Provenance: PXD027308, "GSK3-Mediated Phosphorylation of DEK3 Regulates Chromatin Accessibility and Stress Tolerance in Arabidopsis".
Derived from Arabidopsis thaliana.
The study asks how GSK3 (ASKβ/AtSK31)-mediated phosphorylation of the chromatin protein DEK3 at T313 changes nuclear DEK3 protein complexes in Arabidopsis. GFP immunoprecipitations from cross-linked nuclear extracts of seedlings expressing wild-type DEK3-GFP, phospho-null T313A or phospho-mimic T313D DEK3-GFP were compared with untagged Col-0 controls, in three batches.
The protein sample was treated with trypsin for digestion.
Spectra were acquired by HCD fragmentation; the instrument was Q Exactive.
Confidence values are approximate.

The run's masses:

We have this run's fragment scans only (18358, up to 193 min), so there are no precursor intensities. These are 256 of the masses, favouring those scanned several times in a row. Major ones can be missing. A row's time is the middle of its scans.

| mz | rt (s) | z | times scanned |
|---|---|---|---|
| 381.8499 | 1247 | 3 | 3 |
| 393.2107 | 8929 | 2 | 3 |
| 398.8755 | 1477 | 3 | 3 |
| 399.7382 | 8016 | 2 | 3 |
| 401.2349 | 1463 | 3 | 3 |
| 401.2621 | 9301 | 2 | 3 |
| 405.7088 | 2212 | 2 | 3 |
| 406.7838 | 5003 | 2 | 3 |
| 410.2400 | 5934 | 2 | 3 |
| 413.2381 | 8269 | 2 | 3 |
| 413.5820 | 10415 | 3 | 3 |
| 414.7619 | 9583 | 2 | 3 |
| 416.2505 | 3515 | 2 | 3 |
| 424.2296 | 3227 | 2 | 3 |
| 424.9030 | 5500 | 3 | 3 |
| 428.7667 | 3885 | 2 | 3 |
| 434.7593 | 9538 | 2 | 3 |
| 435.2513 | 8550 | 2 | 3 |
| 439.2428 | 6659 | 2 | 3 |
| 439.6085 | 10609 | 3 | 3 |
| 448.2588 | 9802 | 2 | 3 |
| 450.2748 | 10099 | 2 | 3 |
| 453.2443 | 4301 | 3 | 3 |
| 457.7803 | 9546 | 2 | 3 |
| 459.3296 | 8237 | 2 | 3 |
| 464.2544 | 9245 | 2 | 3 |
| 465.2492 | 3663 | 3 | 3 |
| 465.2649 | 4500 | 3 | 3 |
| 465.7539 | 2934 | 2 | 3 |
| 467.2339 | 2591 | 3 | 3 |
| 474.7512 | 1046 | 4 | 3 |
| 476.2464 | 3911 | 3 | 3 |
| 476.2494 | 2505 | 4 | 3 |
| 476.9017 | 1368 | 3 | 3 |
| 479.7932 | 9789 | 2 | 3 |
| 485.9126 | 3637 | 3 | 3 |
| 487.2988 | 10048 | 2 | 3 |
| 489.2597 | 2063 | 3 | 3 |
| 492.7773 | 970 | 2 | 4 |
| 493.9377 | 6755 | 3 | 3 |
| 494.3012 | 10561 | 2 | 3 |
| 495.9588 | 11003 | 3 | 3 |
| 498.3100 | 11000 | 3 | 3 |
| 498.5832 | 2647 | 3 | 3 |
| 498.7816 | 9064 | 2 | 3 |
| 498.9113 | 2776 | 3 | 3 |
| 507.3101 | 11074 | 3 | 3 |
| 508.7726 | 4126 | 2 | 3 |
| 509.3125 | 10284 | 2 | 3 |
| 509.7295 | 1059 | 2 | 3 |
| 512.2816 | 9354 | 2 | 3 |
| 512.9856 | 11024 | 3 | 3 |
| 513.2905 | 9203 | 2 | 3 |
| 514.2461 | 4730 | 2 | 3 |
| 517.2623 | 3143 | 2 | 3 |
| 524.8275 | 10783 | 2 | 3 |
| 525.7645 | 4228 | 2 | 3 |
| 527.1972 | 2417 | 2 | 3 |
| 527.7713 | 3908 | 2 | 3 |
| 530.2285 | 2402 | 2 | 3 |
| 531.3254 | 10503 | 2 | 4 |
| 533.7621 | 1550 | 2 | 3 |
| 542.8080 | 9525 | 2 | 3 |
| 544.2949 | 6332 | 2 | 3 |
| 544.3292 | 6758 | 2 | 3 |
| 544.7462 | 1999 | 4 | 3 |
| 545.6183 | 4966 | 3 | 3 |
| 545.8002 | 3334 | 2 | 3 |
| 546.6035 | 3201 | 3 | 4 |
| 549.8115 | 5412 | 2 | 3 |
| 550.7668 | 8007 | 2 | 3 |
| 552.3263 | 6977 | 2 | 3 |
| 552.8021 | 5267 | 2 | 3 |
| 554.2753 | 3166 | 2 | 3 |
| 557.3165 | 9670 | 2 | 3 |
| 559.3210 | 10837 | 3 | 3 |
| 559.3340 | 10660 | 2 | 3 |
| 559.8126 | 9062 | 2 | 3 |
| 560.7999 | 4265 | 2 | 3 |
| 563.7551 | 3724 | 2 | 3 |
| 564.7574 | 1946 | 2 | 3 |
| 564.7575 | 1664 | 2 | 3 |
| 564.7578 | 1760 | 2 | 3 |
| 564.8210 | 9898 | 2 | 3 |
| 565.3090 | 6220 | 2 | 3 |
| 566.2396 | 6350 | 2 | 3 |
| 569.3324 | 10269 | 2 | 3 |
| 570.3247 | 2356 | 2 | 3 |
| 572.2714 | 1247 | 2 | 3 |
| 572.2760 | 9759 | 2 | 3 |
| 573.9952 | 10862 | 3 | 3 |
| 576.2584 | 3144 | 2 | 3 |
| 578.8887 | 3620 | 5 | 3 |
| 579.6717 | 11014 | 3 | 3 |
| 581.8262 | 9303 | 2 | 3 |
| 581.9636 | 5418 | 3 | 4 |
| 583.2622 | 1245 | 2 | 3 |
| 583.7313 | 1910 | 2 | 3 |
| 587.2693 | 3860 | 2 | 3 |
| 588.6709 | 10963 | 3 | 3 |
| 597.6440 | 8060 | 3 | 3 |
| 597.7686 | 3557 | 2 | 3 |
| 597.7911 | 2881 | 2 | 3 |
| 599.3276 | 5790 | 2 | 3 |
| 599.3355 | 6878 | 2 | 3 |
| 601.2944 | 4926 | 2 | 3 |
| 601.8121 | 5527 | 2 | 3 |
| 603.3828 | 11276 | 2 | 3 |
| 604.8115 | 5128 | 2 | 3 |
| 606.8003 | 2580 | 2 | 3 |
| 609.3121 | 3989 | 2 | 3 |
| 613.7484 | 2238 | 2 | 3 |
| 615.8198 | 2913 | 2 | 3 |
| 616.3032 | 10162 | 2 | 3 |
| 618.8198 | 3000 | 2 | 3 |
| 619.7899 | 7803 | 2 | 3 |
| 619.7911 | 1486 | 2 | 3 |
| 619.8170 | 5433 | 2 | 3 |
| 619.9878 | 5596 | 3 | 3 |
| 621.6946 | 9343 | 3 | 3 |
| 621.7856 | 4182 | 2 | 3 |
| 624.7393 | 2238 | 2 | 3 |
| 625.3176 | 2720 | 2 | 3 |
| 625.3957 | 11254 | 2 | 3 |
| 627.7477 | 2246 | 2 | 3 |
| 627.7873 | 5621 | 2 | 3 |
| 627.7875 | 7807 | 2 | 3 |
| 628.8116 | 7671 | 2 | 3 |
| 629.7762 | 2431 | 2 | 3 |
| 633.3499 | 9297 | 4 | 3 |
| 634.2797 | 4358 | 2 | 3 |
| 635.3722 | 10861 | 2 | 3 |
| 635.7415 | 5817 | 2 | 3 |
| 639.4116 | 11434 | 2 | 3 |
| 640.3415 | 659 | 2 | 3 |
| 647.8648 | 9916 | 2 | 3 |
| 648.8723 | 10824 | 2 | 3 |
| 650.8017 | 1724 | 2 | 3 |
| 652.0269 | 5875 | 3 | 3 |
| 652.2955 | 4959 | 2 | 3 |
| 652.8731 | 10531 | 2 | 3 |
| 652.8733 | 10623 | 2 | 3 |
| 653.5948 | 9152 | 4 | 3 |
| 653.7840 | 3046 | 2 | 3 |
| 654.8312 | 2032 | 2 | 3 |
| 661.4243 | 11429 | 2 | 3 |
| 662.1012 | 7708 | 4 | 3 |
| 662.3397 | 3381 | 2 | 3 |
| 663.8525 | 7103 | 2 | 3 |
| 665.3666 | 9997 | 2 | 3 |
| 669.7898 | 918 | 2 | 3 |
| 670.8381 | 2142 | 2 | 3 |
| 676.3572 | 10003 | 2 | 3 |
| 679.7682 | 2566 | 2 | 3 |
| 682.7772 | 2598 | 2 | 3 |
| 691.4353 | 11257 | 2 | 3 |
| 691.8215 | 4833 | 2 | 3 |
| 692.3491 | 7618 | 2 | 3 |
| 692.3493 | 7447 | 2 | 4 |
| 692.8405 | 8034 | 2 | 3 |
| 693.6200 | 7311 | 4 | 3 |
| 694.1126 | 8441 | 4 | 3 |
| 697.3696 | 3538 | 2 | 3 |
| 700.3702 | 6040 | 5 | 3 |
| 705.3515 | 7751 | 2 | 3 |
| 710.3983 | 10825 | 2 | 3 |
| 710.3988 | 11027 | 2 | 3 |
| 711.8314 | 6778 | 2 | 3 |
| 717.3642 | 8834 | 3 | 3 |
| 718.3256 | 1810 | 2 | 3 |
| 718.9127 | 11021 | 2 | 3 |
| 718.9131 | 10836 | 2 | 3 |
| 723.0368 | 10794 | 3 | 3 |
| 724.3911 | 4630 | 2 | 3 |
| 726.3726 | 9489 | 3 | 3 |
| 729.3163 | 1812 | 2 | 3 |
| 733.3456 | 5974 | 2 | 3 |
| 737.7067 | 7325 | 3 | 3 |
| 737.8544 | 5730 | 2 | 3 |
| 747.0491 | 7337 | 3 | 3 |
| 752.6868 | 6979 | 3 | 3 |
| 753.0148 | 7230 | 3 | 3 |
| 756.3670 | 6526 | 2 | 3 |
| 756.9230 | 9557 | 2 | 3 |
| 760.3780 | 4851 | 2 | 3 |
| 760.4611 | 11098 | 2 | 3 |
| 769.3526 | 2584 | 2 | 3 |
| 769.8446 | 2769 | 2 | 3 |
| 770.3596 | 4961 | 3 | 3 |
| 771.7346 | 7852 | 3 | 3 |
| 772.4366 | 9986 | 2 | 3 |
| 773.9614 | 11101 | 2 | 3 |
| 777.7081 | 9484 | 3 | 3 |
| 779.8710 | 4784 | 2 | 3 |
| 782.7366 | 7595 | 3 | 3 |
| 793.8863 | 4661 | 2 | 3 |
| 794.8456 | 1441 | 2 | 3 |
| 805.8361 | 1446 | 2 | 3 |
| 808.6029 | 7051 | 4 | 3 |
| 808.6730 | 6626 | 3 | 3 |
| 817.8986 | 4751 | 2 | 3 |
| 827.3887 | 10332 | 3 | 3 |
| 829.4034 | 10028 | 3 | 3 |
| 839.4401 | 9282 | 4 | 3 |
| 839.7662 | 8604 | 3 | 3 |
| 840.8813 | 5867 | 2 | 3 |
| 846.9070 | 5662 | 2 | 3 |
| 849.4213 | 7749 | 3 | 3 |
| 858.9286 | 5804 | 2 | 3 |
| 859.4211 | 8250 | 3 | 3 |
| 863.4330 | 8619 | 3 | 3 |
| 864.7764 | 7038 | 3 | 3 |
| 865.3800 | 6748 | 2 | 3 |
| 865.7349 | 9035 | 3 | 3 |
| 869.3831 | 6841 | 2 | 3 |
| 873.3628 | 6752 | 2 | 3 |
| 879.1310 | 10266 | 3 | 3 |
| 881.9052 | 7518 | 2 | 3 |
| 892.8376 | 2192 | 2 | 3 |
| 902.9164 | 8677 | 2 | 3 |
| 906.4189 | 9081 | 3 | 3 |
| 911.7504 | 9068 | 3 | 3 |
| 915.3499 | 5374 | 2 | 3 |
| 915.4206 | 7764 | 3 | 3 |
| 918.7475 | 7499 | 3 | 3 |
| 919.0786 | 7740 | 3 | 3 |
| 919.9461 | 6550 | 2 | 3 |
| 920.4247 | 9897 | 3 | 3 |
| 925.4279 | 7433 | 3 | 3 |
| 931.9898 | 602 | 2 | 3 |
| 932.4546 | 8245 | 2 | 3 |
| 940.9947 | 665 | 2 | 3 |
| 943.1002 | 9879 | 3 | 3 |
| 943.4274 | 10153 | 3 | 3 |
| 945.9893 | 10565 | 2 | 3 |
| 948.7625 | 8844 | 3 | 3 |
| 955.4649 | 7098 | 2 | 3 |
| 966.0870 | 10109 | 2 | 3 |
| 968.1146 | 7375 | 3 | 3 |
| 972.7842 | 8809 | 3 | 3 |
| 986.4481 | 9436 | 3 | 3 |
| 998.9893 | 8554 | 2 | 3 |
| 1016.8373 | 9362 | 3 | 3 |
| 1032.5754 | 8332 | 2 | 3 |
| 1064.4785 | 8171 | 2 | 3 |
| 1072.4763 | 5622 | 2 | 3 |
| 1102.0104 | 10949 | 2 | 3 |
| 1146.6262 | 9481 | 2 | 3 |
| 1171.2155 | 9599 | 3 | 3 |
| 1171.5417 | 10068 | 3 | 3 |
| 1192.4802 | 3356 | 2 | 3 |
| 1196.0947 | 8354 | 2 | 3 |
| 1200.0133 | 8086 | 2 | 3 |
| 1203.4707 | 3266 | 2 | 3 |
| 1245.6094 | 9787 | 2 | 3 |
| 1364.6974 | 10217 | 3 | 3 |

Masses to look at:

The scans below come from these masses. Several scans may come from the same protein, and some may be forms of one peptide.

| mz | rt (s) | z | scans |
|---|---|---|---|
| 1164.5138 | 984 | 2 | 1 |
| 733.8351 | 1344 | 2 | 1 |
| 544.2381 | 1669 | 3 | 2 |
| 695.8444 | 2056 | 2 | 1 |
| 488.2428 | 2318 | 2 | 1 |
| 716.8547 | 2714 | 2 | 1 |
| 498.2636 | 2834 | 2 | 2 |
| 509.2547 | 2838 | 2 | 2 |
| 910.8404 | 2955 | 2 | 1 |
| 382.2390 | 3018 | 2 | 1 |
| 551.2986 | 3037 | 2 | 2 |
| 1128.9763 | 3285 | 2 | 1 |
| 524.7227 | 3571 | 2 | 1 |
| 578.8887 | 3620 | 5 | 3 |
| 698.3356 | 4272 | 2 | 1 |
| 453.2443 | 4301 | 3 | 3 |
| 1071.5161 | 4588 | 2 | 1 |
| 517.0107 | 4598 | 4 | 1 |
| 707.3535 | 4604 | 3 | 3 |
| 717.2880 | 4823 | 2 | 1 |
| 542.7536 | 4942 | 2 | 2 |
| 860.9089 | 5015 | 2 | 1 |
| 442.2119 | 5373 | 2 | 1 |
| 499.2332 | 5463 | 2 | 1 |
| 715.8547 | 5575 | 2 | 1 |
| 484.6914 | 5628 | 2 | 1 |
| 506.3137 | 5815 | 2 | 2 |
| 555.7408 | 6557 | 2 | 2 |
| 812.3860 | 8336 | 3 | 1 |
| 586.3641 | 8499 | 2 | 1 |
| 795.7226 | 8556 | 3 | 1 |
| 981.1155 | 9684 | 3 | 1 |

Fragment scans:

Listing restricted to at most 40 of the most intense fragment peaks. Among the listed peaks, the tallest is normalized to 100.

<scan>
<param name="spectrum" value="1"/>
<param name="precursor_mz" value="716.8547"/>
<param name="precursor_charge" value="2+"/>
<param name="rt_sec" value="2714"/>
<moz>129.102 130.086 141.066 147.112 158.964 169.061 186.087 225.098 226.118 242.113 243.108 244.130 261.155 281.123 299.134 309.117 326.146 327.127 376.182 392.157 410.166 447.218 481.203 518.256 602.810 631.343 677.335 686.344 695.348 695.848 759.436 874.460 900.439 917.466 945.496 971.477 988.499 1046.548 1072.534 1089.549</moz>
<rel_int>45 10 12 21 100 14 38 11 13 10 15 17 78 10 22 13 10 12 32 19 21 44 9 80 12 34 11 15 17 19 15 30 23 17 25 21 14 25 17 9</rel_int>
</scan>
Peak assignments:
| m/z | ion |
|---|---|
| 147.11 | y1 |
| 261.16 | y2 |
| 376.18 | y3 |
| 447.22 | y4 |
| 518.26 | y5 |
| 631.34 | y6 |
| 917.47 | y8 |
| 988.50 | y9 |
| 1089.55 | y10 |
| 186.09 | b2 |
| 243.11 | b3 |
| 129.10 | y1-H2O |
| 130.09 | y1-NH3 |
| 244.13 | y2-NH3 |
| 900.44 | y8-NH3 |
| 971.48 | y9-NH3 |
| 169.06 | b2-NH3 |
| 225.10 | b3-H2O |
| 326.15 | b4-H2O |
| 327.13 | b4-NH3 |
Proposed peptides:
* ANGTTADK[Carbamyl]IAADNK [fair]
Source protein: Immunoglobulin G-binding protein A (spa, P38507, Staphylococcus aureus), a common contaminant, if the peptide is right

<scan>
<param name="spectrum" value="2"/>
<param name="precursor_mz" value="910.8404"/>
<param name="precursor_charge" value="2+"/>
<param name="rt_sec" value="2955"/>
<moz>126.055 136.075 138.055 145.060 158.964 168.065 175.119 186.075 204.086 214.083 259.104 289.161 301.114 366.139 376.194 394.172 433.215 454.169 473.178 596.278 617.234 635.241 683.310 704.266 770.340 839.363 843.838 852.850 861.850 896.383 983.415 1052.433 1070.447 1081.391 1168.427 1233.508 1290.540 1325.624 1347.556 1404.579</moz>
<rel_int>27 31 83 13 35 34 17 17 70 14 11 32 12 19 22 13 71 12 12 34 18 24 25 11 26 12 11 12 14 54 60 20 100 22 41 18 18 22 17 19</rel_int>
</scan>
Peak assignments:
| m/z | ion |
|---|---|
| 175.12 | y1 |
| 289.16 | y3 |
| 376.19 | y4 |
| 433.22 | y5 |
| 596.28 | y6 |
| 683.31 | y7 |
| 770.34 | y8 |
| 1081.39 | y11 |
| 1168.43 | y12 |
| 145.06 | b2 |
| 839.36 | y9-H3PO4 |
| 896.38 | y10-H3PO4 |
| 983.42 | y11-H3PO4 |
| 1070.45 | y12-H3PO4 |
| 1233.51 | y13-H3PO4 |
| 1290.54 | y14-H3PO4 |
| 1347.56 | y15-H3PO4 |
| 1404.58 | y16-H3PO4 |
| 214.08 | b3-H2O |
| 301.11 | b4-H2O |
| 635.24 | b8-H2O |
| 861.85 | prec-H3PO4²⁺ |
| 259.10 | SGGG internal |
| 136.08 | imm(Y) |
Proposed peptides:
* GSSSGGGYSSGS[Phospho]SSYGSGGR [good]

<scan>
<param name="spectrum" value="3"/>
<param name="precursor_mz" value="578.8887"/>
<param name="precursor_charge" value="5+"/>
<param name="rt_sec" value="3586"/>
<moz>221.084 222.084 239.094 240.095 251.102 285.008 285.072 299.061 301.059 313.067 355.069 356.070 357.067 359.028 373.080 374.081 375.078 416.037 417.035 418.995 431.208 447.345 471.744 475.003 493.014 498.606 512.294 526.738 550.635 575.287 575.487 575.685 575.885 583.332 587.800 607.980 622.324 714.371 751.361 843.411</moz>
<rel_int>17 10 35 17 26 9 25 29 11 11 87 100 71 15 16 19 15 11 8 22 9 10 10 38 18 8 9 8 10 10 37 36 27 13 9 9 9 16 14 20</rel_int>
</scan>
Peak assignments: nothing assigned
Proposed peptides: not identified

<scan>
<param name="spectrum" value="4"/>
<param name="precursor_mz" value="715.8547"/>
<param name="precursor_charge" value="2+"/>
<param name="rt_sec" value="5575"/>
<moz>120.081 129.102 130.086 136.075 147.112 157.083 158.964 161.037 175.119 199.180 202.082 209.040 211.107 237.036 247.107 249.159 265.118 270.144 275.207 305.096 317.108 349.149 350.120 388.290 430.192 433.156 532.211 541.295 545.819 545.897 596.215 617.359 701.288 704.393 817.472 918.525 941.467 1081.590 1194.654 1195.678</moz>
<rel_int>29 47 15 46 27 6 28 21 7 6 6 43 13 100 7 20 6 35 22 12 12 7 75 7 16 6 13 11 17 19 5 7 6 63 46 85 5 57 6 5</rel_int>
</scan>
Peak assignments:
| m/z | ion |
|---|---|
| 147.11 | y1 |
| 275.21 | y2 |
| 388.29 | y3 |
| 617.36 | y5 |
| 704.39 | y6 |
| 817.47 | y7 |
| 918.53 | y8 |
| 1081.59 | y9 |
| 541.30 | y9²⁺ |
| 237.04 | b2 |
| 350.12 | b3 |
| 129.10 | y1-H2O |
| 130.09 | y1-NH3 |
| 596.22 | b5-H2O |
| 209.04 | a2 |
| 202.08 | SN internal |
| 247.11 | YT-H2O internal |
| 265.12 | YT internal |
| 317.11 | SND internal |
| 430.19 | ISND internal |
| 136.08 | imm(Y) |
Proposed peptides:
* SC[+45.9877]LYTISNDIKK [good]
Source protein: Large ribosomal subunit protein bL20c (rpl20, P56794)

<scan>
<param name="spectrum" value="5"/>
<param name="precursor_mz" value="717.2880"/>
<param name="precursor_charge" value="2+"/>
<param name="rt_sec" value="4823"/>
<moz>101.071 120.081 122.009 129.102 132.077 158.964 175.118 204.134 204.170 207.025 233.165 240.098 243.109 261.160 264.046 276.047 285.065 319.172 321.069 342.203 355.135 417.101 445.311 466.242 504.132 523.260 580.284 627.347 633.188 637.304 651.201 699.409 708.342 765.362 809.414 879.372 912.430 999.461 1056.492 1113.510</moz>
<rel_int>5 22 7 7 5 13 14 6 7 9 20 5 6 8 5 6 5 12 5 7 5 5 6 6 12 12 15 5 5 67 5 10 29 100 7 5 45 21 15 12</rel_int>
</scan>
Peak assignments:
| m/z | ion |
|---|---|
| 175.12 | y1 |
| 319.17 | y3 |
| 466.24 | y4 |
| 523.26 | y5 |
| 580.28 | y6 |
| 637.30 | y7 |
| 708.34 | y8 |
| 765.36 | y9 |
| 912.43 | y10 |
| 999.46 | y11 |
| 1056.49 | y12 |
| 1113.51 | y13 |
| 207.03 | b2 |
| 264.05 | b3 |
| 321.07 | b4 |
| 417.10 | b6-H2O |
| 504.13 | b7-H2O |
| 651.20 | b8-H2O |
| 122.01 | a1 |
| 243.11 | GAGG internal |
| 120.08 | imm(F) |
Proposed peptides:
* C[+45.9877]GGGGGSFGAGGGFGSR [good]

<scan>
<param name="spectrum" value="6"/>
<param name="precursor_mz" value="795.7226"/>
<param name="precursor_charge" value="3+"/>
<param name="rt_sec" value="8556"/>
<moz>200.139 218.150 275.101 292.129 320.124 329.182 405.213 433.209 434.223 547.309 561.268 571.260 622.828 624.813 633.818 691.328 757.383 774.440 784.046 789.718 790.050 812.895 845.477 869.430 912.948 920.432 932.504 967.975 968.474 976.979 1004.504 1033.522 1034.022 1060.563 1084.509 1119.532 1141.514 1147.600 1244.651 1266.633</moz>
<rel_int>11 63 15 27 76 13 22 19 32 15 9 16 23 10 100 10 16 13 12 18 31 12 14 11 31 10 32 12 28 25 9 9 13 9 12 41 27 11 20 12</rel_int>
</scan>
Peak assignments: nothing assigned
Proposed peptides: no confident match

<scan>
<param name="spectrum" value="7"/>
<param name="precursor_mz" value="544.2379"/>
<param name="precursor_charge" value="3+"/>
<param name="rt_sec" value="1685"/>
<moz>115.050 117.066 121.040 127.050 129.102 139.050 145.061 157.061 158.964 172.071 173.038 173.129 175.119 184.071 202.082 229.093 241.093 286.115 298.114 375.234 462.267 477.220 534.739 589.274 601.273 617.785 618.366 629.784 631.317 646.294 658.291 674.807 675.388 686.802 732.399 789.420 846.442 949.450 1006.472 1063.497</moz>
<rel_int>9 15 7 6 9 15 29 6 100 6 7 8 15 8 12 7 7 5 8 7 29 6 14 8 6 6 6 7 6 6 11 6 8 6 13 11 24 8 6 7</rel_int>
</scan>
Peak assignments: nothing assigned
Proposed peptides: unidentified

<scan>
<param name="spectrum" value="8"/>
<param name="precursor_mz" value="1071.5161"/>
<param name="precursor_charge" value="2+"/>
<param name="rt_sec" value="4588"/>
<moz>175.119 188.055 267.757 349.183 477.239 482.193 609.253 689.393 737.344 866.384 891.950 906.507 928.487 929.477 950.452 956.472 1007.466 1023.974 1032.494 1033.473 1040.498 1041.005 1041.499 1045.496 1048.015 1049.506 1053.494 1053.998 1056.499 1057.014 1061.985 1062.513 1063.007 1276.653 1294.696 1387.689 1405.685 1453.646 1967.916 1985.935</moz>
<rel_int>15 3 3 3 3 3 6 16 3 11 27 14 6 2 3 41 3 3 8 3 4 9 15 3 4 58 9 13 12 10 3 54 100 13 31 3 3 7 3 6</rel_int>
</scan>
Peak assignments:
| m/z | ion |
|---|---|
| 175.12 | y1 |
| 349.18 | y3 |
| 477.24 | y4 |
| 689.39 | y6 |
| 1276.65 | y12 |
| 1405.69 | y13 |
| 956.47 | y17²⁺ |
| 609.25 | b5 |
| 737.34 | b6 |
| 866.38 | b7 |
| 1453.65 | b13 |
| 1967.92 | b18 |
| 1387.69 | y13-H2O |
| 1062.51 | prec-H2O²⁺ |
| 1063.01 | prec-NH3²⁺ |
Proposed peptides:
* TEELNKEVASNSELVQSSR + a sodium ion in place of a proton (+21.982 Da) (site open) [tentative]

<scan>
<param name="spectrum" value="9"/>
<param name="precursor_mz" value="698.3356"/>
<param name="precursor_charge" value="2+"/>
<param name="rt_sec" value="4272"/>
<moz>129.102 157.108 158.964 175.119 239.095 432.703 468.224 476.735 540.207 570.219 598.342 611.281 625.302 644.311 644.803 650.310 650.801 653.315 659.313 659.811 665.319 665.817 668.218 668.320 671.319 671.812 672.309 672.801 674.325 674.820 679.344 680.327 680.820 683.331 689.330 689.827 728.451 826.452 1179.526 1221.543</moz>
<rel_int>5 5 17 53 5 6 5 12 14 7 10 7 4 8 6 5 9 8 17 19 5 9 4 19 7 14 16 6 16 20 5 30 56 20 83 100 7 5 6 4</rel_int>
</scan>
Peak assignments: nothing assigned
Proposed peptides: no confident match

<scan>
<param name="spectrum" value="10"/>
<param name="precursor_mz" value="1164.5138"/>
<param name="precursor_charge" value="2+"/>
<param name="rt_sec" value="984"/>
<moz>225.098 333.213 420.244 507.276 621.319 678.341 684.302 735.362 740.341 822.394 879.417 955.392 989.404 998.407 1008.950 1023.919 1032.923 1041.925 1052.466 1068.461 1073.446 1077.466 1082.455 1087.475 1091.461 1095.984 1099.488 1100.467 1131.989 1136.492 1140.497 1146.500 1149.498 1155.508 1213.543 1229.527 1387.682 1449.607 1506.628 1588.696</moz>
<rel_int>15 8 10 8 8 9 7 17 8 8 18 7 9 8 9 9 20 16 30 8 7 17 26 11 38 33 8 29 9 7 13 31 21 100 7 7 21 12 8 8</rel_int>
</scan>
Peak assignments:
| m/z | ion |
|---|---|
| 333.21 | y3 |
| 420.24 | y4 |
| 507.28 | y5 |
| 621.32 | y7 |
| 678.34 | y8 |
| 735.36 | y9 |
| 822.39 | y10 |
| 879.42 | y11 |
| 1213.54 | y15 |
| 1008.95 | y25²⁺ |
| 1052.47 | y26²⁺ |
| 1095.98 | y27²⁺ |
| 225.10 | b2 |
| 740.34 | b8 |
| 1229.53 | b15 |
| 1449.61 | b17 |
| 1506.63 | b18 |
| 998.41 | b25²⁺ |
| 1041.93 | b26²⁺ |
| 1091.46 | b27²⁺ |
| 1087.48 | y27-NH3²⁺ |
| 989.40 | b25-H2O²⁺ |
| 1032.92 | b26-H2O²⁺ |
| 1155.51 | prec-H2O²⁺ |
Proposed peptides:
* HSSGGGSR[Methyl]GGSSSGGGYGSGGGGSSSVK [fair]

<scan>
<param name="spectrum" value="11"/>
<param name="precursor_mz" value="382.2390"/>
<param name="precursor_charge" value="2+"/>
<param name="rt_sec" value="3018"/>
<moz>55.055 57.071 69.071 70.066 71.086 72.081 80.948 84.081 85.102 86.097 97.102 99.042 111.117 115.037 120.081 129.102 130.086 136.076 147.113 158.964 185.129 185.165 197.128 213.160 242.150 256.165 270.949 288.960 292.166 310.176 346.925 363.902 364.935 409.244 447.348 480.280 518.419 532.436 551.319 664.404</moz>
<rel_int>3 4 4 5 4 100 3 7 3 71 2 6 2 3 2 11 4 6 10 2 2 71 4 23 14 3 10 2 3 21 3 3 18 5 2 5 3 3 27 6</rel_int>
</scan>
Peak assignments:
| m/z | ion |
|---|---|
| 147.11 | y1 |
| 310.18 | y2 |
| 409.24 | y3 |
| 480.28 | y4 |
| 551.32 | y5 |
| 664.40 | y6 |
| 213.16 | b2 |
| 129.10 | y1-H2O |
| 130.09 | y1-NH3 |
| 292.17 | y2-H2O |
| 185.17 | a2 |
| 185.13 | LA internal |
| 242.15 | AAV internal |
| 256.17 | LAA internal |
| 72.08 | imm(V) |
| 84.08 | imm(K-NH3) |
| 86.10 | imm(L/I) |
| 136.08 | imm(Y) |
Proposed peptides:
* VLAAVYK [firm]

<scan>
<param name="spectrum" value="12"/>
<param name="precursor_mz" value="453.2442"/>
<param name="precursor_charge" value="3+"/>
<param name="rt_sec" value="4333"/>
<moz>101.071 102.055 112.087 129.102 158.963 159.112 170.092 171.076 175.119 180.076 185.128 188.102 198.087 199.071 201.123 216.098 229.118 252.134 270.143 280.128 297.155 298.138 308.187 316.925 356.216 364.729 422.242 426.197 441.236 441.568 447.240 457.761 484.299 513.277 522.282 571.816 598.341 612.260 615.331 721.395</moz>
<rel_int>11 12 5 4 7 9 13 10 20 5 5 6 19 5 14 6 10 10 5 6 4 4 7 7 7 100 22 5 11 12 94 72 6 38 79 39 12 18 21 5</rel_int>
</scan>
Peak assignments:
| m/z | ion |
|---|---|
| 175.12 | y1 |
| 308.19 | y5²⁺ |
| 364.73 | y6²⁺ |
| 422.24 | y7²⁺ |
| 457.76 | y8²⁺ |
| 522.28 | y9²⁺ |
| 571.82 | y10²⁺ |
| 615.33 | y11²⁺ |
| 216.10 | b2 |
| 484.30 | y4-NH3 |
| 598.34 | y5-NH3 |
| 356.22 | y6-NH3²⁺ |
| 513.28 | y9-H2O²⁺ |
| 198.09 | b2-H2O |
| 199.07 | b2-NH3 |
| 297.16 | b3-H2O |
| 298.14 | b3-NH3 |
| 426.20 | b4-H2O |
| 612.26 | b6-H2O |
| 101.07 | a1 |
| 188.10 | a2 |
| 447.24 | prec-H2O³⁺ |
| 201.12 | VE-CO internal |
| 229.12 | VE internal |
| 102.06 | imm(E) |
| 112.09 | imm(R-NH3) |
Proposed peptides:
* QSVEADINGLRR [firm]

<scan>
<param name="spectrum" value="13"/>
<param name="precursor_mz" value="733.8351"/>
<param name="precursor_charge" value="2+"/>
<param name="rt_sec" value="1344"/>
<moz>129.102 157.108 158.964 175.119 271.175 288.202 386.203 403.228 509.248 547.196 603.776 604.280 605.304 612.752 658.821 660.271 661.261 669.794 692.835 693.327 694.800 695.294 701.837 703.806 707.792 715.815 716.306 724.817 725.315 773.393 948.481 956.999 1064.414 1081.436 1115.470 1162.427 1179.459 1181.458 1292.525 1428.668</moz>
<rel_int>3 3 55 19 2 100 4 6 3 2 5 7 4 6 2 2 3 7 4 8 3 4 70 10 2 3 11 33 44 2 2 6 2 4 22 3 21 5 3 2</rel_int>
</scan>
Peak assignments:
| m/z | ion |
|---|---|
| 175.12 | y1 |
| 288.20 | y2 |
| 403.23 | y3 |
| 669.79 | y10²⁺ |
| 509.25 | b4 |
| 660.27 | b5 |
| 1179.46 | b9 |
| 157.11 | y1-H2O |
| 271.18 | y2-NH3 |
| 386.20 | y3-NH3 |
| 1115.47 | b9-CH4SO |
| 1162.43 | b9-NH3 |
| 701.84 | prec-CH4SO²⁺ |
| 725.32 | prec-NH3²⁺ |
Proposed peptides:
* KNHEEEM[Oxidation]KDLR with a sodium ion in place of a proton (+21.982 Da); the site is not settled [good]

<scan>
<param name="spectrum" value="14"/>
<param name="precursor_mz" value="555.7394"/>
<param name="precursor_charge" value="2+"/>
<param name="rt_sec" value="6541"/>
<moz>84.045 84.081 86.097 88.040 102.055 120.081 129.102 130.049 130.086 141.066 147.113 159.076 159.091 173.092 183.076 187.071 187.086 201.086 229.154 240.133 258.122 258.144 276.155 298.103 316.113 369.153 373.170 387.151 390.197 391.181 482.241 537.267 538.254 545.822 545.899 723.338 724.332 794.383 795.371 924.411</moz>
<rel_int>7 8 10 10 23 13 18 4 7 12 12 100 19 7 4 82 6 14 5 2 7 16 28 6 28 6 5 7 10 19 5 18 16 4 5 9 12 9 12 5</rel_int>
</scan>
Peak assignments: nothing assigned
Proposed peptides: no reliable match

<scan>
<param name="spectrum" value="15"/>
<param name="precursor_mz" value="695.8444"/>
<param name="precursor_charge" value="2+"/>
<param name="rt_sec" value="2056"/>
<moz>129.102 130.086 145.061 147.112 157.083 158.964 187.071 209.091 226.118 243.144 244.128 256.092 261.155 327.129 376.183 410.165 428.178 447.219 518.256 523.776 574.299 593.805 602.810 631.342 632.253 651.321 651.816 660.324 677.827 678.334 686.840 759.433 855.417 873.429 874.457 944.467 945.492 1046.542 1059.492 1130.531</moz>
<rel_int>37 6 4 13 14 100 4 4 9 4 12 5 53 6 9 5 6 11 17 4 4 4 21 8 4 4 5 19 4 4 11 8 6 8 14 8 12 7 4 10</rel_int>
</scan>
Peak assignments:
| m/z | ion |
|---|---|
| 147.11 | y1 |
| 261.16 | y2 |
| 376.18 | y3 |
| 447.22 | y4 |
| 518.26 | y5 |
| 631.34 | y6 |
| 759.43 | y7 |
| 874.46 | y8 |
| 945.49 | y9 |
| 1046.54 | y10 |
| 523.78 | y10²⁺ |
| 574.30 | y11²⁺ |
| 602.81 | y12²⁺ |
| 660.32 | y13²⁺ |
| 187.07 | b2 |
| 632.25 | b7 |
| 873.43 | b9 |
| 944.47 | b10 |
| 1130.53 | b12 |
| 129.10 | y1-H2O |
| 130.09 | y1-NH3 |
| 243.14 | y2-H2O |
| 244.13 | y2-NH3 |
| 593.81 | y12-H2O²⁺ |
| 651.32 | y13-H2O²⁺ |
| 651.82 | y13-NH3²⁺ |
| 327.13 | b4-H2O |
| 428.18 | b5-H2O |
| 855.42 | b9-H2O |
| 686.84 | prec-H2O²⁺ |
Proposed peptides:
* AN[Deamidated]GTTADKIAADNK [firm]
Source protein: Immunoglobulin G-binding protein A (spa, P38507, Staphylococcus aureus), a common contaminant

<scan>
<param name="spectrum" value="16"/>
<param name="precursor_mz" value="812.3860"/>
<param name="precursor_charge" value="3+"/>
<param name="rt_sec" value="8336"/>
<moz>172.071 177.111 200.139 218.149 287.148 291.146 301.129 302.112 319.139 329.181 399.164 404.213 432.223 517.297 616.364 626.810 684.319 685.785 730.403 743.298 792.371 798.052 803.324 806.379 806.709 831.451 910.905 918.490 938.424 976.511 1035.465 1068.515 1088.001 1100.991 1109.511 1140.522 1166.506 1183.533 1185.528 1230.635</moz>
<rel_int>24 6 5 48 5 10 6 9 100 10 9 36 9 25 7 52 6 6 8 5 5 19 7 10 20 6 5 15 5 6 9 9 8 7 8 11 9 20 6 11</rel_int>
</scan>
Peak assignments: nothing assigned
Proposed peptides: no confident match

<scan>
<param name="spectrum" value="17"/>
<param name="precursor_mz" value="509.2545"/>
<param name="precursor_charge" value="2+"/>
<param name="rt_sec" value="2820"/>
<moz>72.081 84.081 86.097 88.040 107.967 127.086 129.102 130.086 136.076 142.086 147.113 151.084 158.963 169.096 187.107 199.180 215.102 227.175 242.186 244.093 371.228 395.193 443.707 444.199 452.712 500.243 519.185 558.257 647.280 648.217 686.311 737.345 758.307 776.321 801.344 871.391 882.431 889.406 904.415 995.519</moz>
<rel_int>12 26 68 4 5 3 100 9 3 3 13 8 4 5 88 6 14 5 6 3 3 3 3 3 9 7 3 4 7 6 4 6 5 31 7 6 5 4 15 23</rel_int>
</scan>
Peak assignments:
| m/z | ion |
|---|---|
| 147.11 | y1 |
| 647.28 | y4 |
| 776.32 | y5 |
| 889.41 | y6 |
| 242.19 | b2 |
| 371.23 | b3 |
| 871.39 | b6 |
| 129.10 | y1-H2O |
| 130.09 | y1-NH3 |
| 758.31 | y5-H2O |
| 500.24 | prec-H2O²⁺ |
| 84.08 | imm(K-NH3) |
| 86.10 | imm(L/I) |
| 136.08 | imm(Y) |
Proposed peptides:
* KLEWYEK plus a sodium ion in place of a proton (+21.982 Da), site not determined [good]
Source protein: GTPase ERA-like, chloroplastic (At5g66470, Q8VZ74)

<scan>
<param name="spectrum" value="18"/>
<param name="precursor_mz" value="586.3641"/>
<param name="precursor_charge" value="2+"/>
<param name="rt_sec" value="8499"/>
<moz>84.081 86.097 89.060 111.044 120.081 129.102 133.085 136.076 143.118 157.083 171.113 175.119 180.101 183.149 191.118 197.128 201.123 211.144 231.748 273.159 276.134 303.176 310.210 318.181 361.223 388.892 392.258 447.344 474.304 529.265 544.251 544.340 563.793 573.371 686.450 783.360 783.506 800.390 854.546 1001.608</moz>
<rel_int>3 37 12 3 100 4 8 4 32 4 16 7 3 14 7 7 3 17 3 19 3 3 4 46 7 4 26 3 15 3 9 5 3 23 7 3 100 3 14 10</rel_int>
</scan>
Peak assignments:
| m/z | ion |
|---|---|
| 175.12 | y1 |
| 474.30 | y4 |
| 573.37 | y5 |
| 686.45 | y6 |
| 783.51 | y7 |
| 392.26 | y7²⁺ |
| 854.55 | y8 |
| 1001.61 | y9 |
| 171.11 | b2 |
| 318.18 | b3 |
| 143.12 | a2 |
| 183.15 | PL-CO internal |
| 201.12 | VT internal |
| 211.14 | PL internal |
| 310.21 | PLV internal |
| 86.10 | imm(L/I) |
| 120.08 | imm(F) |
Proposed peptides:
* GLFAPLVVVTR [firm]
Source protein: Protein PROTON GRADIENT REGULATION 5, chloroplastic (PGR5, Q9SL05)

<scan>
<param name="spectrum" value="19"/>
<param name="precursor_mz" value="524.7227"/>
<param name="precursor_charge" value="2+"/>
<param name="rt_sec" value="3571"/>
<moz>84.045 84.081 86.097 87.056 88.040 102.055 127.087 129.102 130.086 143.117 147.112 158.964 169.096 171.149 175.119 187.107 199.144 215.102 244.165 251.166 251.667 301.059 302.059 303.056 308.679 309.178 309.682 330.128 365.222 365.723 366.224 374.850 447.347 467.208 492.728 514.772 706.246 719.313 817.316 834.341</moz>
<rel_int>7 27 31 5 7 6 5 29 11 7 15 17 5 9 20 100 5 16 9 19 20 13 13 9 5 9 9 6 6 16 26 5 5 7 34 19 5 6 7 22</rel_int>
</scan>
Peak assignments: nothing assigned
Proposed peptides: no confident match

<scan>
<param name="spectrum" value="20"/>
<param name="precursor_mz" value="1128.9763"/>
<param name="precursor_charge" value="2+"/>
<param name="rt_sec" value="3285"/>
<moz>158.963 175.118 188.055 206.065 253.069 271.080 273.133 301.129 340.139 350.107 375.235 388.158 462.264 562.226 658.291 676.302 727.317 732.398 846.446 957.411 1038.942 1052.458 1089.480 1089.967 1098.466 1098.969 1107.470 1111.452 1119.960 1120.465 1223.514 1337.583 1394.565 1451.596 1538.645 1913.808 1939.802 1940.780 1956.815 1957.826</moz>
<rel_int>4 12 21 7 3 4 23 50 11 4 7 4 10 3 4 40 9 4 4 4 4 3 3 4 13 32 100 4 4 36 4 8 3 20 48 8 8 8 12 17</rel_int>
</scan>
Peak assignments:
| m/z | ion |
|---|---|
| 175.12 | y1 |
| 375.24 | y3 |
| 462.26 | y4 |
| 732.40 | y8 |
| 846.45 | y10 |
| 1052.46 | y12 |
| 1223.51 | y15 |
| 1337.58 | y17 |
| 1394.57 | y18 |
| 1451.60 | y19 |
| 1538.65 | y20 |
| 301.13 | b2 |
| 388.16 | b3 |
| 562.23 | b5 |
| 273.13 | a2 |
| 1119.96 | prec-NH3²⁺ |
| 1120.47 | prec-NH3²⁺+i |
Proposed peptides:
* HYSSSRSGGGGGGGGC[+45.9877]GGGGGVSSLR picked at isotope +1 [good]

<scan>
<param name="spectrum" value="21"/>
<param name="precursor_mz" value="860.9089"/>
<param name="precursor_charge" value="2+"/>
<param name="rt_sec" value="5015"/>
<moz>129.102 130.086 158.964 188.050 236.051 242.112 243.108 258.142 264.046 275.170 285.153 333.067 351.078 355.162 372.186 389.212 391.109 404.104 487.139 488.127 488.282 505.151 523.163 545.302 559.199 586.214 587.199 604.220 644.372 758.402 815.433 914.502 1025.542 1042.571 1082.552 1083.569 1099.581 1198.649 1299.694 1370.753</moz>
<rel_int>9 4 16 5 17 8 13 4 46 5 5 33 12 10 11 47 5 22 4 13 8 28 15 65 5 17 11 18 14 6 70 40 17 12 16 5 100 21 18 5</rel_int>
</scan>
Peak assignments:
| m/z | ion |
|---|---|
| 275.17 | y2 |
| 389.21 | y3 |
| 488.28 | y4 |
| 545.30 | y5 |
| 644.37 | y6 |
| 815.43 | y8 |
| 914.50 | y9 |
| 1099.58 | y11 |
| 1198.65 | y12 |
| 1299.69 | y13 |
| 264.05 | b2 |
| 351.08 | b3 |
| 523.16 | b5 |
| 129.10 | y1-H2O |
| 130.09 | y1-NH3 |
| 258.14 | y2-NH3 |
| 372.19 | y3-NH3 |
| 1025.54 | y10-NH3 |
| 1082.55 | y11-NH3 |
| 333.07 | b3-H2O |
| 404.10 | b4-H2O |
| 505.15 | b5-H2O |
| 604.22 | b6-H2O |
| 236.05 | a2 |
| 243.11 | NQ internal |
| 285.15 | VGQ internal |
Proposed peptides:
* NC[+45.9877]SATVGQVGNVGVNQK [good]
Source protein: Large ribosomal subunit protein uL2cz/uL2cy (rpl2-A, P56791)

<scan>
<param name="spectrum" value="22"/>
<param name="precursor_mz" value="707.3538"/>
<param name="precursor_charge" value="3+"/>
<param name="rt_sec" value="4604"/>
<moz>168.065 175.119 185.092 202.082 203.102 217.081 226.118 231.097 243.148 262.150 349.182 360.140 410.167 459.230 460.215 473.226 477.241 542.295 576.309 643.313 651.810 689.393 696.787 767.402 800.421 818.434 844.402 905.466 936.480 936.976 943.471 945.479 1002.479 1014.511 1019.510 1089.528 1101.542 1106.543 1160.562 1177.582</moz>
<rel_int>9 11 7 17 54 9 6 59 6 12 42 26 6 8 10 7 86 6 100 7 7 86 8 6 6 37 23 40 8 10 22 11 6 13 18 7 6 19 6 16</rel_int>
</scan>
Peak assignments:
| m/z | ion |
|---|---|
| 175.12 | y1 |
| 262.15 | y2 |
| 349.18 | y3 |
| 477.24 | y4 |
| 576.31 | y5 |
| 689.39 | y6 |
| 818.43 | y7 |
| 905.47 | y8 |
| 1019.51 | y9 |
| 1106.54 | y10 |
| 1177.58 | y11 |
| 767.40 | y14²⁺ |
| 945.48 | y17²⁺ |
| 231.10 | b2 |
| 360.14 | b3 |
| 473.23 | b4 |
| 844.40 | b7 |
| 943.47 | b8 |
| 1014.51 | b9 |
| 1101.54 | b10 |
| 651.81 | b12²⁺ |
| 459.23 | y4-H2O |
| 460.22 | y4-NH3 |
| 800.42 | y7-H2O |
| 1002.48 | y9-NH3 |
| 1160.56 | y11-NH3 |
| 936.48 | y17-H2O²⁺ |
| 936.98 | y17-NH3²⁺ |
| 203.10 | a2 |
| 202.08 | SN internal |
| 217.08 | SE internal |
Proposed peptides:
* TEELNKEVASNSELVQSSR [firm]

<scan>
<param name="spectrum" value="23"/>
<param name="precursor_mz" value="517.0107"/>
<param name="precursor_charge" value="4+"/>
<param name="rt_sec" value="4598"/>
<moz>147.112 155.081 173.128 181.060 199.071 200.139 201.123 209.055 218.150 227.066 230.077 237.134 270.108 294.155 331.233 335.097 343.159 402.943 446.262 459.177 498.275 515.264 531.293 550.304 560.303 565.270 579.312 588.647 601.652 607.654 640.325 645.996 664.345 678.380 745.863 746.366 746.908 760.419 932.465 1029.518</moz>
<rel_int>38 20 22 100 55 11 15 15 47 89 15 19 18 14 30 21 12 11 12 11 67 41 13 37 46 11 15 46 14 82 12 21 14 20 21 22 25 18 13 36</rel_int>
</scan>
Peak assignments:
| m/z | ion |
|---|---|
| 147.11 | y1 |
| 218.15 | y2 |
| 331.23 | y3 |
| 446.26 | y4 |
| 560.30 | y5 |
| 760.42 | y7 |
| 932.47 | y9 |
| 1029.52 | y10 |
| 515.26 | y10²⁺ |
| 579.31 | y11²⁺ |
| 678.38 | y13²⁺ |
| 746.91 | y14²⁺ |
| 498.28 | y14³⁺ |
| 531.29 | y15³⁺ |
| 550.30 | y16³⁺ |
| 588.65 | y17³⁺ |
| 607.65 | y18³⁺ |
| 646.00 | y19³⁺ |
| 200.14 | y2-H2O |
| 201.12 | y2-NH3 |
| 227.07 | b2-H2O |
| 155.08 | PG internal |
| 230.08 | ND internal |
| 237.13 | VH internal |
| 270.11 | PGD internal |
| 294.16 | GVH internal |
| 343.16 | NDI internal |
Proposed peptides:
* EDGN[Deamidated]GVHVVKPGDTVNDIAK [good]
Source protein: Immunoglobulin G-binding protein A (spa, P38507, Staphylococcus aureus), a common contaminant

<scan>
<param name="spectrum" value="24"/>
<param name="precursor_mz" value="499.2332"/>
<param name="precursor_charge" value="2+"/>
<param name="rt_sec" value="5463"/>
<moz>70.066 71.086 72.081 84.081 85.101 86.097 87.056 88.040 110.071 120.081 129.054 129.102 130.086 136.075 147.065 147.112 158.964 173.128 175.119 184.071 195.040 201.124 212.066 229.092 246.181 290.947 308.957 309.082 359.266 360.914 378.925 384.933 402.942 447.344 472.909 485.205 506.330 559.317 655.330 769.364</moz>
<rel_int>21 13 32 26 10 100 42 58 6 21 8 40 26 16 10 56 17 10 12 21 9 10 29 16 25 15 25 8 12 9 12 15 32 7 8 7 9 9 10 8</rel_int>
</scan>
Peak assignments:
| m/z | ion |
|---|---|
| 147.11 | y1 |
| 246.18 | y2 |
| 359.27 | y3 |
| 506.33 | y4 |
| 655.33 | y5 |
| 769.36 | y6 |
| 229.09 | b2 |
| 129.10 | y1-H2O |
| 130.09 | y1-NH3 |
| 212.07 | b2-NH3 |
| 87.06 | a1 |
| 72.08 | imm(V) |
| 84.08 | imm(K-NH3) |
| 86.10 | imm(L/I) |
| 120.08 | imm(F) |
Proposed peptides:
* NNNC[+45.9877]FLVK [good]
Source protein: Large ribosomal subunit protein eL28z (RPL28A, O82204)

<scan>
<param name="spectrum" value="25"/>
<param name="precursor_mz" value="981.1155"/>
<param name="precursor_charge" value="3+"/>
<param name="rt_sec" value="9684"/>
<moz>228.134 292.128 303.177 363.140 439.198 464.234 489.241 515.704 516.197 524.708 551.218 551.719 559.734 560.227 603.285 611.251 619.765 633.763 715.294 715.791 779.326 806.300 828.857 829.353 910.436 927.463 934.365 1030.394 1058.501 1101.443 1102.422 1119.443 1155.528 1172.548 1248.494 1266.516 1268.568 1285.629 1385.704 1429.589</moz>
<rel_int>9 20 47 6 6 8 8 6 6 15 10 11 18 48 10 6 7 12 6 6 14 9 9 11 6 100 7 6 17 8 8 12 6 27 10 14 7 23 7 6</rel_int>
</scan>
Peak assignments: nothing assigned
Proposed peptides: none found

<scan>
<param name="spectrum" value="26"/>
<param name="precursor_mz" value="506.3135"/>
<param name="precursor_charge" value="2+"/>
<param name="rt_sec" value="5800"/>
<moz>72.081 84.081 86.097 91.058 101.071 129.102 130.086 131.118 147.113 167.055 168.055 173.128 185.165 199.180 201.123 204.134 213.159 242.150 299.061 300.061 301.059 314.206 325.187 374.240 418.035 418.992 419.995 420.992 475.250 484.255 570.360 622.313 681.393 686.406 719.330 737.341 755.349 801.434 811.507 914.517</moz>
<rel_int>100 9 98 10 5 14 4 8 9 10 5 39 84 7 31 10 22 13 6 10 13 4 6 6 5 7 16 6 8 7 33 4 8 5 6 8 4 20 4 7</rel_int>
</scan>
Peak assignments:
| m/z | ion |
|---|---|
| 147.11 | y1 |
| 570.36 | y6 |
| 811.51 | y8 |
| 201.12 | b2 |
| 314.21 | b3 |
| 129.10 | y1-H2O |
| 130.09 | y1-NH3 |
| 681.39 | y7-NH3 |
| 173.13 | a2 |
| 185.17 | VI-CO internal |
| 213.16 | VI internal |
| 242.15 | IQ internal |
| 72.08 | imm(V) |
| 84.08 | imm(K-NH3) |
| 86.10 | imm(L/I) |
| 101.07 | imm(Q) |
Proposed peptides:
* TVIQAGVVPK [tentative]
Source protein: Importin subunit alpha-1 (IMPA1, Q96321), if the peptide is right

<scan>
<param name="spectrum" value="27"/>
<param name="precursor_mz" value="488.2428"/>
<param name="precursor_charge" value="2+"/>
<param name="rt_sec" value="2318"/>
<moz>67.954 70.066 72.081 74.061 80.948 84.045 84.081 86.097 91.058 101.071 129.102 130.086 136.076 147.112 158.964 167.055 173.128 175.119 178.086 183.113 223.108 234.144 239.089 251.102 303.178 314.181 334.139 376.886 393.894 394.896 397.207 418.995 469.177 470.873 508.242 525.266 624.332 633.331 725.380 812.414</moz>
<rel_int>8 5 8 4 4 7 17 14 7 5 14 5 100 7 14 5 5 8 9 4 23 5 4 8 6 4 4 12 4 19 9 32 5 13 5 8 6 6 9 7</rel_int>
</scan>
Peak assignments:
| m/z | ion |
|---|---|
| 147.11 | y1 |
| 234.14 | y2 |
| 397.21 | y3 |
| 525.27 | y4 |
| 624.33 | y5 |
| 725.38 | y6 |
| 812.41 | y7 |
| 251.10 | b2 |
| 129.10 | y1-H2O |
| 130.09 | y1-NH3 |
| 508.24 | y4-NH3 |
| 334.14 | b3-H2O |
| 223.11 | a2 |
| 72.08 | imm(V) |
| 74.06 | imm(T) |
| 84.05 | imm(Q-NH3) |
| 84.08 | imm(K-NH3) |
| 101.07 | imm(Q) |
| 136.08 | imm(Y) |
Proposed peptides:
* YSTVQYSK [firm]

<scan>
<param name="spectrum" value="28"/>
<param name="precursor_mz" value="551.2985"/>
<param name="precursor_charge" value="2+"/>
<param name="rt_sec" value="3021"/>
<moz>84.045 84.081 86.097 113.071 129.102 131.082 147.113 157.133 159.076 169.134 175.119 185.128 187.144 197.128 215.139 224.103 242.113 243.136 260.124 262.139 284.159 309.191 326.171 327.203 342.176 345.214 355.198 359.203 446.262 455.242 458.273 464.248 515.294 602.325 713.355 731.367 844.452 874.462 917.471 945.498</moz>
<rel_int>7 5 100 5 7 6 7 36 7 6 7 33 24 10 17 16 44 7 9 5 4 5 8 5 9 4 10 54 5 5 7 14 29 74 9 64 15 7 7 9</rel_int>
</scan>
Peak assignments:
| m/z | ion |
|---|---|
| 147.11 | y1 |
| 262.14 | y2 |
| 446.26 | y4 |
| 917.47 | y8 |
| 185.13 | b2 |
| 129.10 | y1-H2O |
| 157.13 | a2 |
| 84.08 | imm(K-NH3) |
| 86.10 | imm(L/I) |
Proposed peptides:
* IAADNK[Carbamyl]LADK [tentative]
Source protein: Immunoglobulin G-binding protein A (spa, P38507, Staphylococcus aureus), a common contaminant, if the peptide is right

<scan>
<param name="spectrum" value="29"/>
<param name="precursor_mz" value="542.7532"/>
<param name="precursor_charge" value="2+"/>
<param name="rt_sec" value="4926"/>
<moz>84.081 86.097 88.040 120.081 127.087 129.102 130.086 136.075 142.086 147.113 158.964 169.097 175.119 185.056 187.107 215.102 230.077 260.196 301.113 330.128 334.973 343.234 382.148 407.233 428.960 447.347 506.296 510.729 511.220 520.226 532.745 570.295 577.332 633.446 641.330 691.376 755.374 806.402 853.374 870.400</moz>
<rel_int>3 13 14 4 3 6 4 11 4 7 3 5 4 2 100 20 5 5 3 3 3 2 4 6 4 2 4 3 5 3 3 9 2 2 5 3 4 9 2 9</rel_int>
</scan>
Peak assignments:
| m/z | ion |
|---|---|
| 147.11 | y1 |
| 260.20 | y2 |
| 407.23 | y3 |
| 570.30 | y4 |
| 641.33 | y5 |
| 755.37 | y6 |
| 870.40 | y7 |
| 215.10 | b2 |
| 330.13 | b3 |
| 129.10 | y1-H2O |
| 130.09 | y1-NH3 |
| 343.23 | y3-CH4SO |
| 506.30 | y4-CH4SO |
| 577.33 | y5-CH4SO |
| 691.38 | y6-CH4SO |
| 806.40 | y7-CH4SO |
| 853.37 | y7-NH3 |
| 88.04 | a1 |
| 187.11 | a2 |
| 230.08 | DN internal |
| 301.11 | DNA internal |
| 84.08 | imm(K-NH3) |
| 86.10 | imm(L/I) |
| 136.08 | imm(Y) |
Proposed peptides:
* DVDNAYM[Oxidation]IK [firm]

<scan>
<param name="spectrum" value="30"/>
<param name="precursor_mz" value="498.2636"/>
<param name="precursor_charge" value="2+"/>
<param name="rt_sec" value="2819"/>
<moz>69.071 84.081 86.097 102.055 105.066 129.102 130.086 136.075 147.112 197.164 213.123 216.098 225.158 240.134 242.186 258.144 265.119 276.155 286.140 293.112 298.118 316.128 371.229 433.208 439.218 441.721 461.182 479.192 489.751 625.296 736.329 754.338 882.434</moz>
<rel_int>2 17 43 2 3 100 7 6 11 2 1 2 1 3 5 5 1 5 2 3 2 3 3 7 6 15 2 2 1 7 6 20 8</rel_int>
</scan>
Peak assignments:
| m/z | ion |
|---|---|
| 147.11 | y1 |
| 276.16 | y2 |
| 439.22 | y3 |
| 625.30 | y4 |
| 754.34 | y5 |
| 882.43 | y6 |
| 441.72 | y6²⁺ |
| 242.19 | b2 |
| 371.23 | b3 |
| 129.10 | y1-H2O |
| 130.09 | y1-NH3 |
| 258.14 | y2-H2O |
| 736.33 | y5-H2O |
| 433.21 | y6-NH3²⁺ |
| 225.16 | b2-NH3 |
| 489.75 | prec-NH3²⁺ |
| 265.12 | YE-CO internal |
| 293.11 | YE internal |
| 298.12 | EW-H2O internal |
| 316.13 | EW internal |
| 461.18 | EWY-H2O internal |
| 479.19 | EWY internal |
| 84.08 | imm(K-NH3) |
| 86.10 | imm(L/I) |
| 102.06 | imm(E) |
| 136.08 | imm(Y) |
Proposed peptides:
* IKEWYEK [good]

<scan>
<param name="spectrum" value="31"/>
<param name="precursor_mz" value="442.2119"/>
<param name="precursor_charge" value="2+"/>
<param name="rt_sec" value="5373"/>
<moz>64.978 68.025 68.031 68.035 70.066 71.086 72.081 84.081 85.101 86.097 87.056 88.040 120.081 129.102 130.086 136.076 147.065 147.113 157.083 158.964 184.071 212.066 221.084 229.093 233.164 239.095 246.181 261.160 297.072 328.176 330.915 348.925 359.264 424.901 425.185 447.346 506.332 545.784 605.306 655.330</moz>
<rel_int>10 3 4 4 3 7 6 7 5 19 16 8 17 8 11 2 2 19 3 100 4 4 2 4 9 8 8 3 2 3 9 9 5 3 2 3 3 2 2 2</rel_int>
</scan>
Compared with scan 24, this peptide measures about 114.04 Da lighter. Shared peaks include scan 24's b2, y1, y2, y3, y4 and y5.
Peak assignments:
| m/z | ion |
|---|---|
| 147.11 | y1 |
| 246.18 | y2 |
| 359.26 | y3 |
| 506.33 | y4 |
| 655.33 | y5 |
| 229.09 | b2 |
| 129.10 | y1-H2O |
| 130.09 | y1-NH3 |
| 212.07 | b2-NH3 |
| 87.06 | a1 |
| 72.08 | imm(V) |
| 84.08 | imm(K-NH3) |
| 86.10 | imm(L/I) |
| 120.08 | imm(F) |
Proposed peptides:
* NNC[+45.9877]FLVK [good]
Source protein: Large ribosomal subunit protein eL28z (RPL28A, O82204) (or a close relative)

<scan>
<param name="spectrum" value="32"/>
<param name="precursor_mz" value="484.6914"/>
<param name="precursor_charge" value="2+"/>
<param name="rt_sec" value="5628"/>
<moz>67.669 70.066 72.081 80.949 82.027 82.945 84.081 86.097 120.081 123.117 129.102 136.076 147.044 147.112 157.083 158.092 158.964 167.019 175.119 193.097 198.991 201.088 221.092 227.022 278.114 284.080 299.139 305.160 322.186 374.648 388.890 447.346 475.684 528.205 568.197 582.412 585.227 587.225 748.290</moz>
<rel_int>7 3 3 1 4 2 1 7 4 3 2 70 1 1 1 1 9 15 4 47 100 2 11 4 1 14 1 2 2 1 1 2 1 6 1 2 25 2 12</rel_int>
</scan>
Peak assignments:
| m/z | ion |
|---|---|
| 175.12 | y1 |
| 322.19 | y2 |
| 528.21 | y4 |
| 585.23 | y5 |
| 748.29 | y6 |
| 374.65 | y6²⁺ |
| 221.09 | b2 |
| 158.09 | y1-NH3 |
| 305.16 | y2-NH3 |
| 568.20 | y5-NH3 |
| 193.10 | a2 |
| 475.68 | prec-H2O²⁺ |
| 278.11 | YGG internal |
| 120.08 | imm(F) |
| 136.08 | imm(Y) |
Proposed peptides:
* GYYGGC[+45.9877]FR [good]
Source protein: Glycine-rich protein (At2g05540, A0A178VXA9)

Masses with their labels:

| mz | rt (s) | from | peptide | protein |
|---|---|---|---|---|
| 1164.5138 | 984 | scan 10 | HSSGGGSR[Methyl]GGSSSGGGYGSGGGGSSSVK (uncertain) | - |
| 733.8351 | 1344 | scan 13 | KNHEEEM[Oxidation]KDLR with a sodium ion in place of a proton (+21.982 Da); the site is not settled | - |
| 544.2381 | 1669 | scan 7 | unassigned | - |
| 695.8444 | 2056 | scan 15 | AN[Deamidated]GTTADKIAADNK | spa of Staphylococcus aureus, a contaminant |
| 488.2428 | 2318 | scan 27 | YSTVQYSK | - |
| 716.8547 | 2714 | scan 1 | ANGTTADK[Carbamyl]IAADNK (uncertain) | spa of Staphylococcus aureus, a contaminant, if the peptide is right |
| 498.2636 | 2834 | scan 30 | IKEWYEK | - |
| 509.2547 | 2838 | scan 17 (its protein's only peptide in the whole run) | KLEWYEK with a sodium ion in place of a proton (+21.982 Da) (unlocalised) | At5g66470 (rests on one peptide) |
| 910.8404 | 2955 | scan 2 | GSSSGGGYSSGS[Phospho]SSYGSGGR | - |
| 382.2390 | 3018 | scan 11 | VLAAVYK | - |
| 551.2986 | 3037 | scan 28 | IAADNK[Carbamyl]LADK (only a guess) | spa of Staphylococcus aureus, a contaminant, if the peptide is right |
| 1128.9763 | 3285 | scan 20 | HYSSSRSGGGGGGGGC[+45.9877]GGGGGVSSLR picked at isotope +1 | - |
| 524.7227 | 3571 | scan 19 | unassigned | - |
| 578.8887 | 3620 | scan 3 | unassigned | - |
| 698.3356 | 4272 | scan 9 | unassigned | - |
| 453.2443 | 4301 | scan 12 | QSVEADINGLRR | - |
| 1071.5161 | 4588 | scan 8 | TEELNKEVASNSELVQSSR + a sodium ion in place of a proton (+21.982 Da) (site open) (only a guess) | - |
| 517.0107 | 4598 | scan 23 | EDGN[Deamidated]GVHVVKPGDTVNDIAK | spa of Staphylococcus aureus, a contaminant |
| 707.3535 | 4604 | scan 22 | TEELNKEVASNSELVQSSR | - |
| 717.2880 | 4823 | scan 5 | C[+45.9877]GGGGGSFGAGGGFGSR | - |
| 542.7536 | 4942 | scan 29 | DVDNAYM[Oxidation]IK | - |
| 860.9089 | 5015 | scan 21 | NC[+45.9877]SATVGQVGNVGVNQK | rpl2-A |
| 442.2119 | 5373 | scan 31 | NNC[+45.9877]FLVK | RPL28A (or a close relative) |
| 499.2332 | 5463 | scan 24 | NNNC[+45.9877]FLVK | RPL28A |
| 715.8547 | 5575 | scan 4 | SC[+45.9877]LYTISNDIKK | rpl20 |
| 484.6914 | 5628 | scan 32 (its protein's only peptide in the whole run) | GYYGGC[+45.9877]FR | Glycine-rich protein (A0A178VXA9) (rests on one peptide) |
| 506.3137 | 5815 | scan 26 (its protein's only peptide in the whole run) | TVIQAGVVPK (uncertain) | IMPA1, if the peptide is right (rests on one peptide) |
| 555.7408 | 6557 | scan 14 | unassigned | - |
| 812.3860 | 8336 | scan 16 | unassigned | - |
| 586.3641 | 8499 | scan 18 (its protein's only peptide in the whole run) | GLFAPLVVVTR | PGR5 (rests on one peptide) |
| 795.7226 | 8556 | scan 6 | unassigned | - |
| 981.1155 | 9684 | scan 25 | unassigned | - |

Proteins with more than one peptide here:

- Scans 15 and 23: 2 peptides of Immunoglobulin G-binding protein A (spa, P38507, Staphylococcus aureus), a common contaminant. These scans cover residues 409-442 of its 508 residues. Scans 1 and 28 may belong here too.
- Scans 24 and 31: 2 peptides of Large ribosomal subunit protein eL28z (RPL28A, O82204). These scans cover residues 15-22 of its 143 residues. 1 of the peptides could also come from a close relative.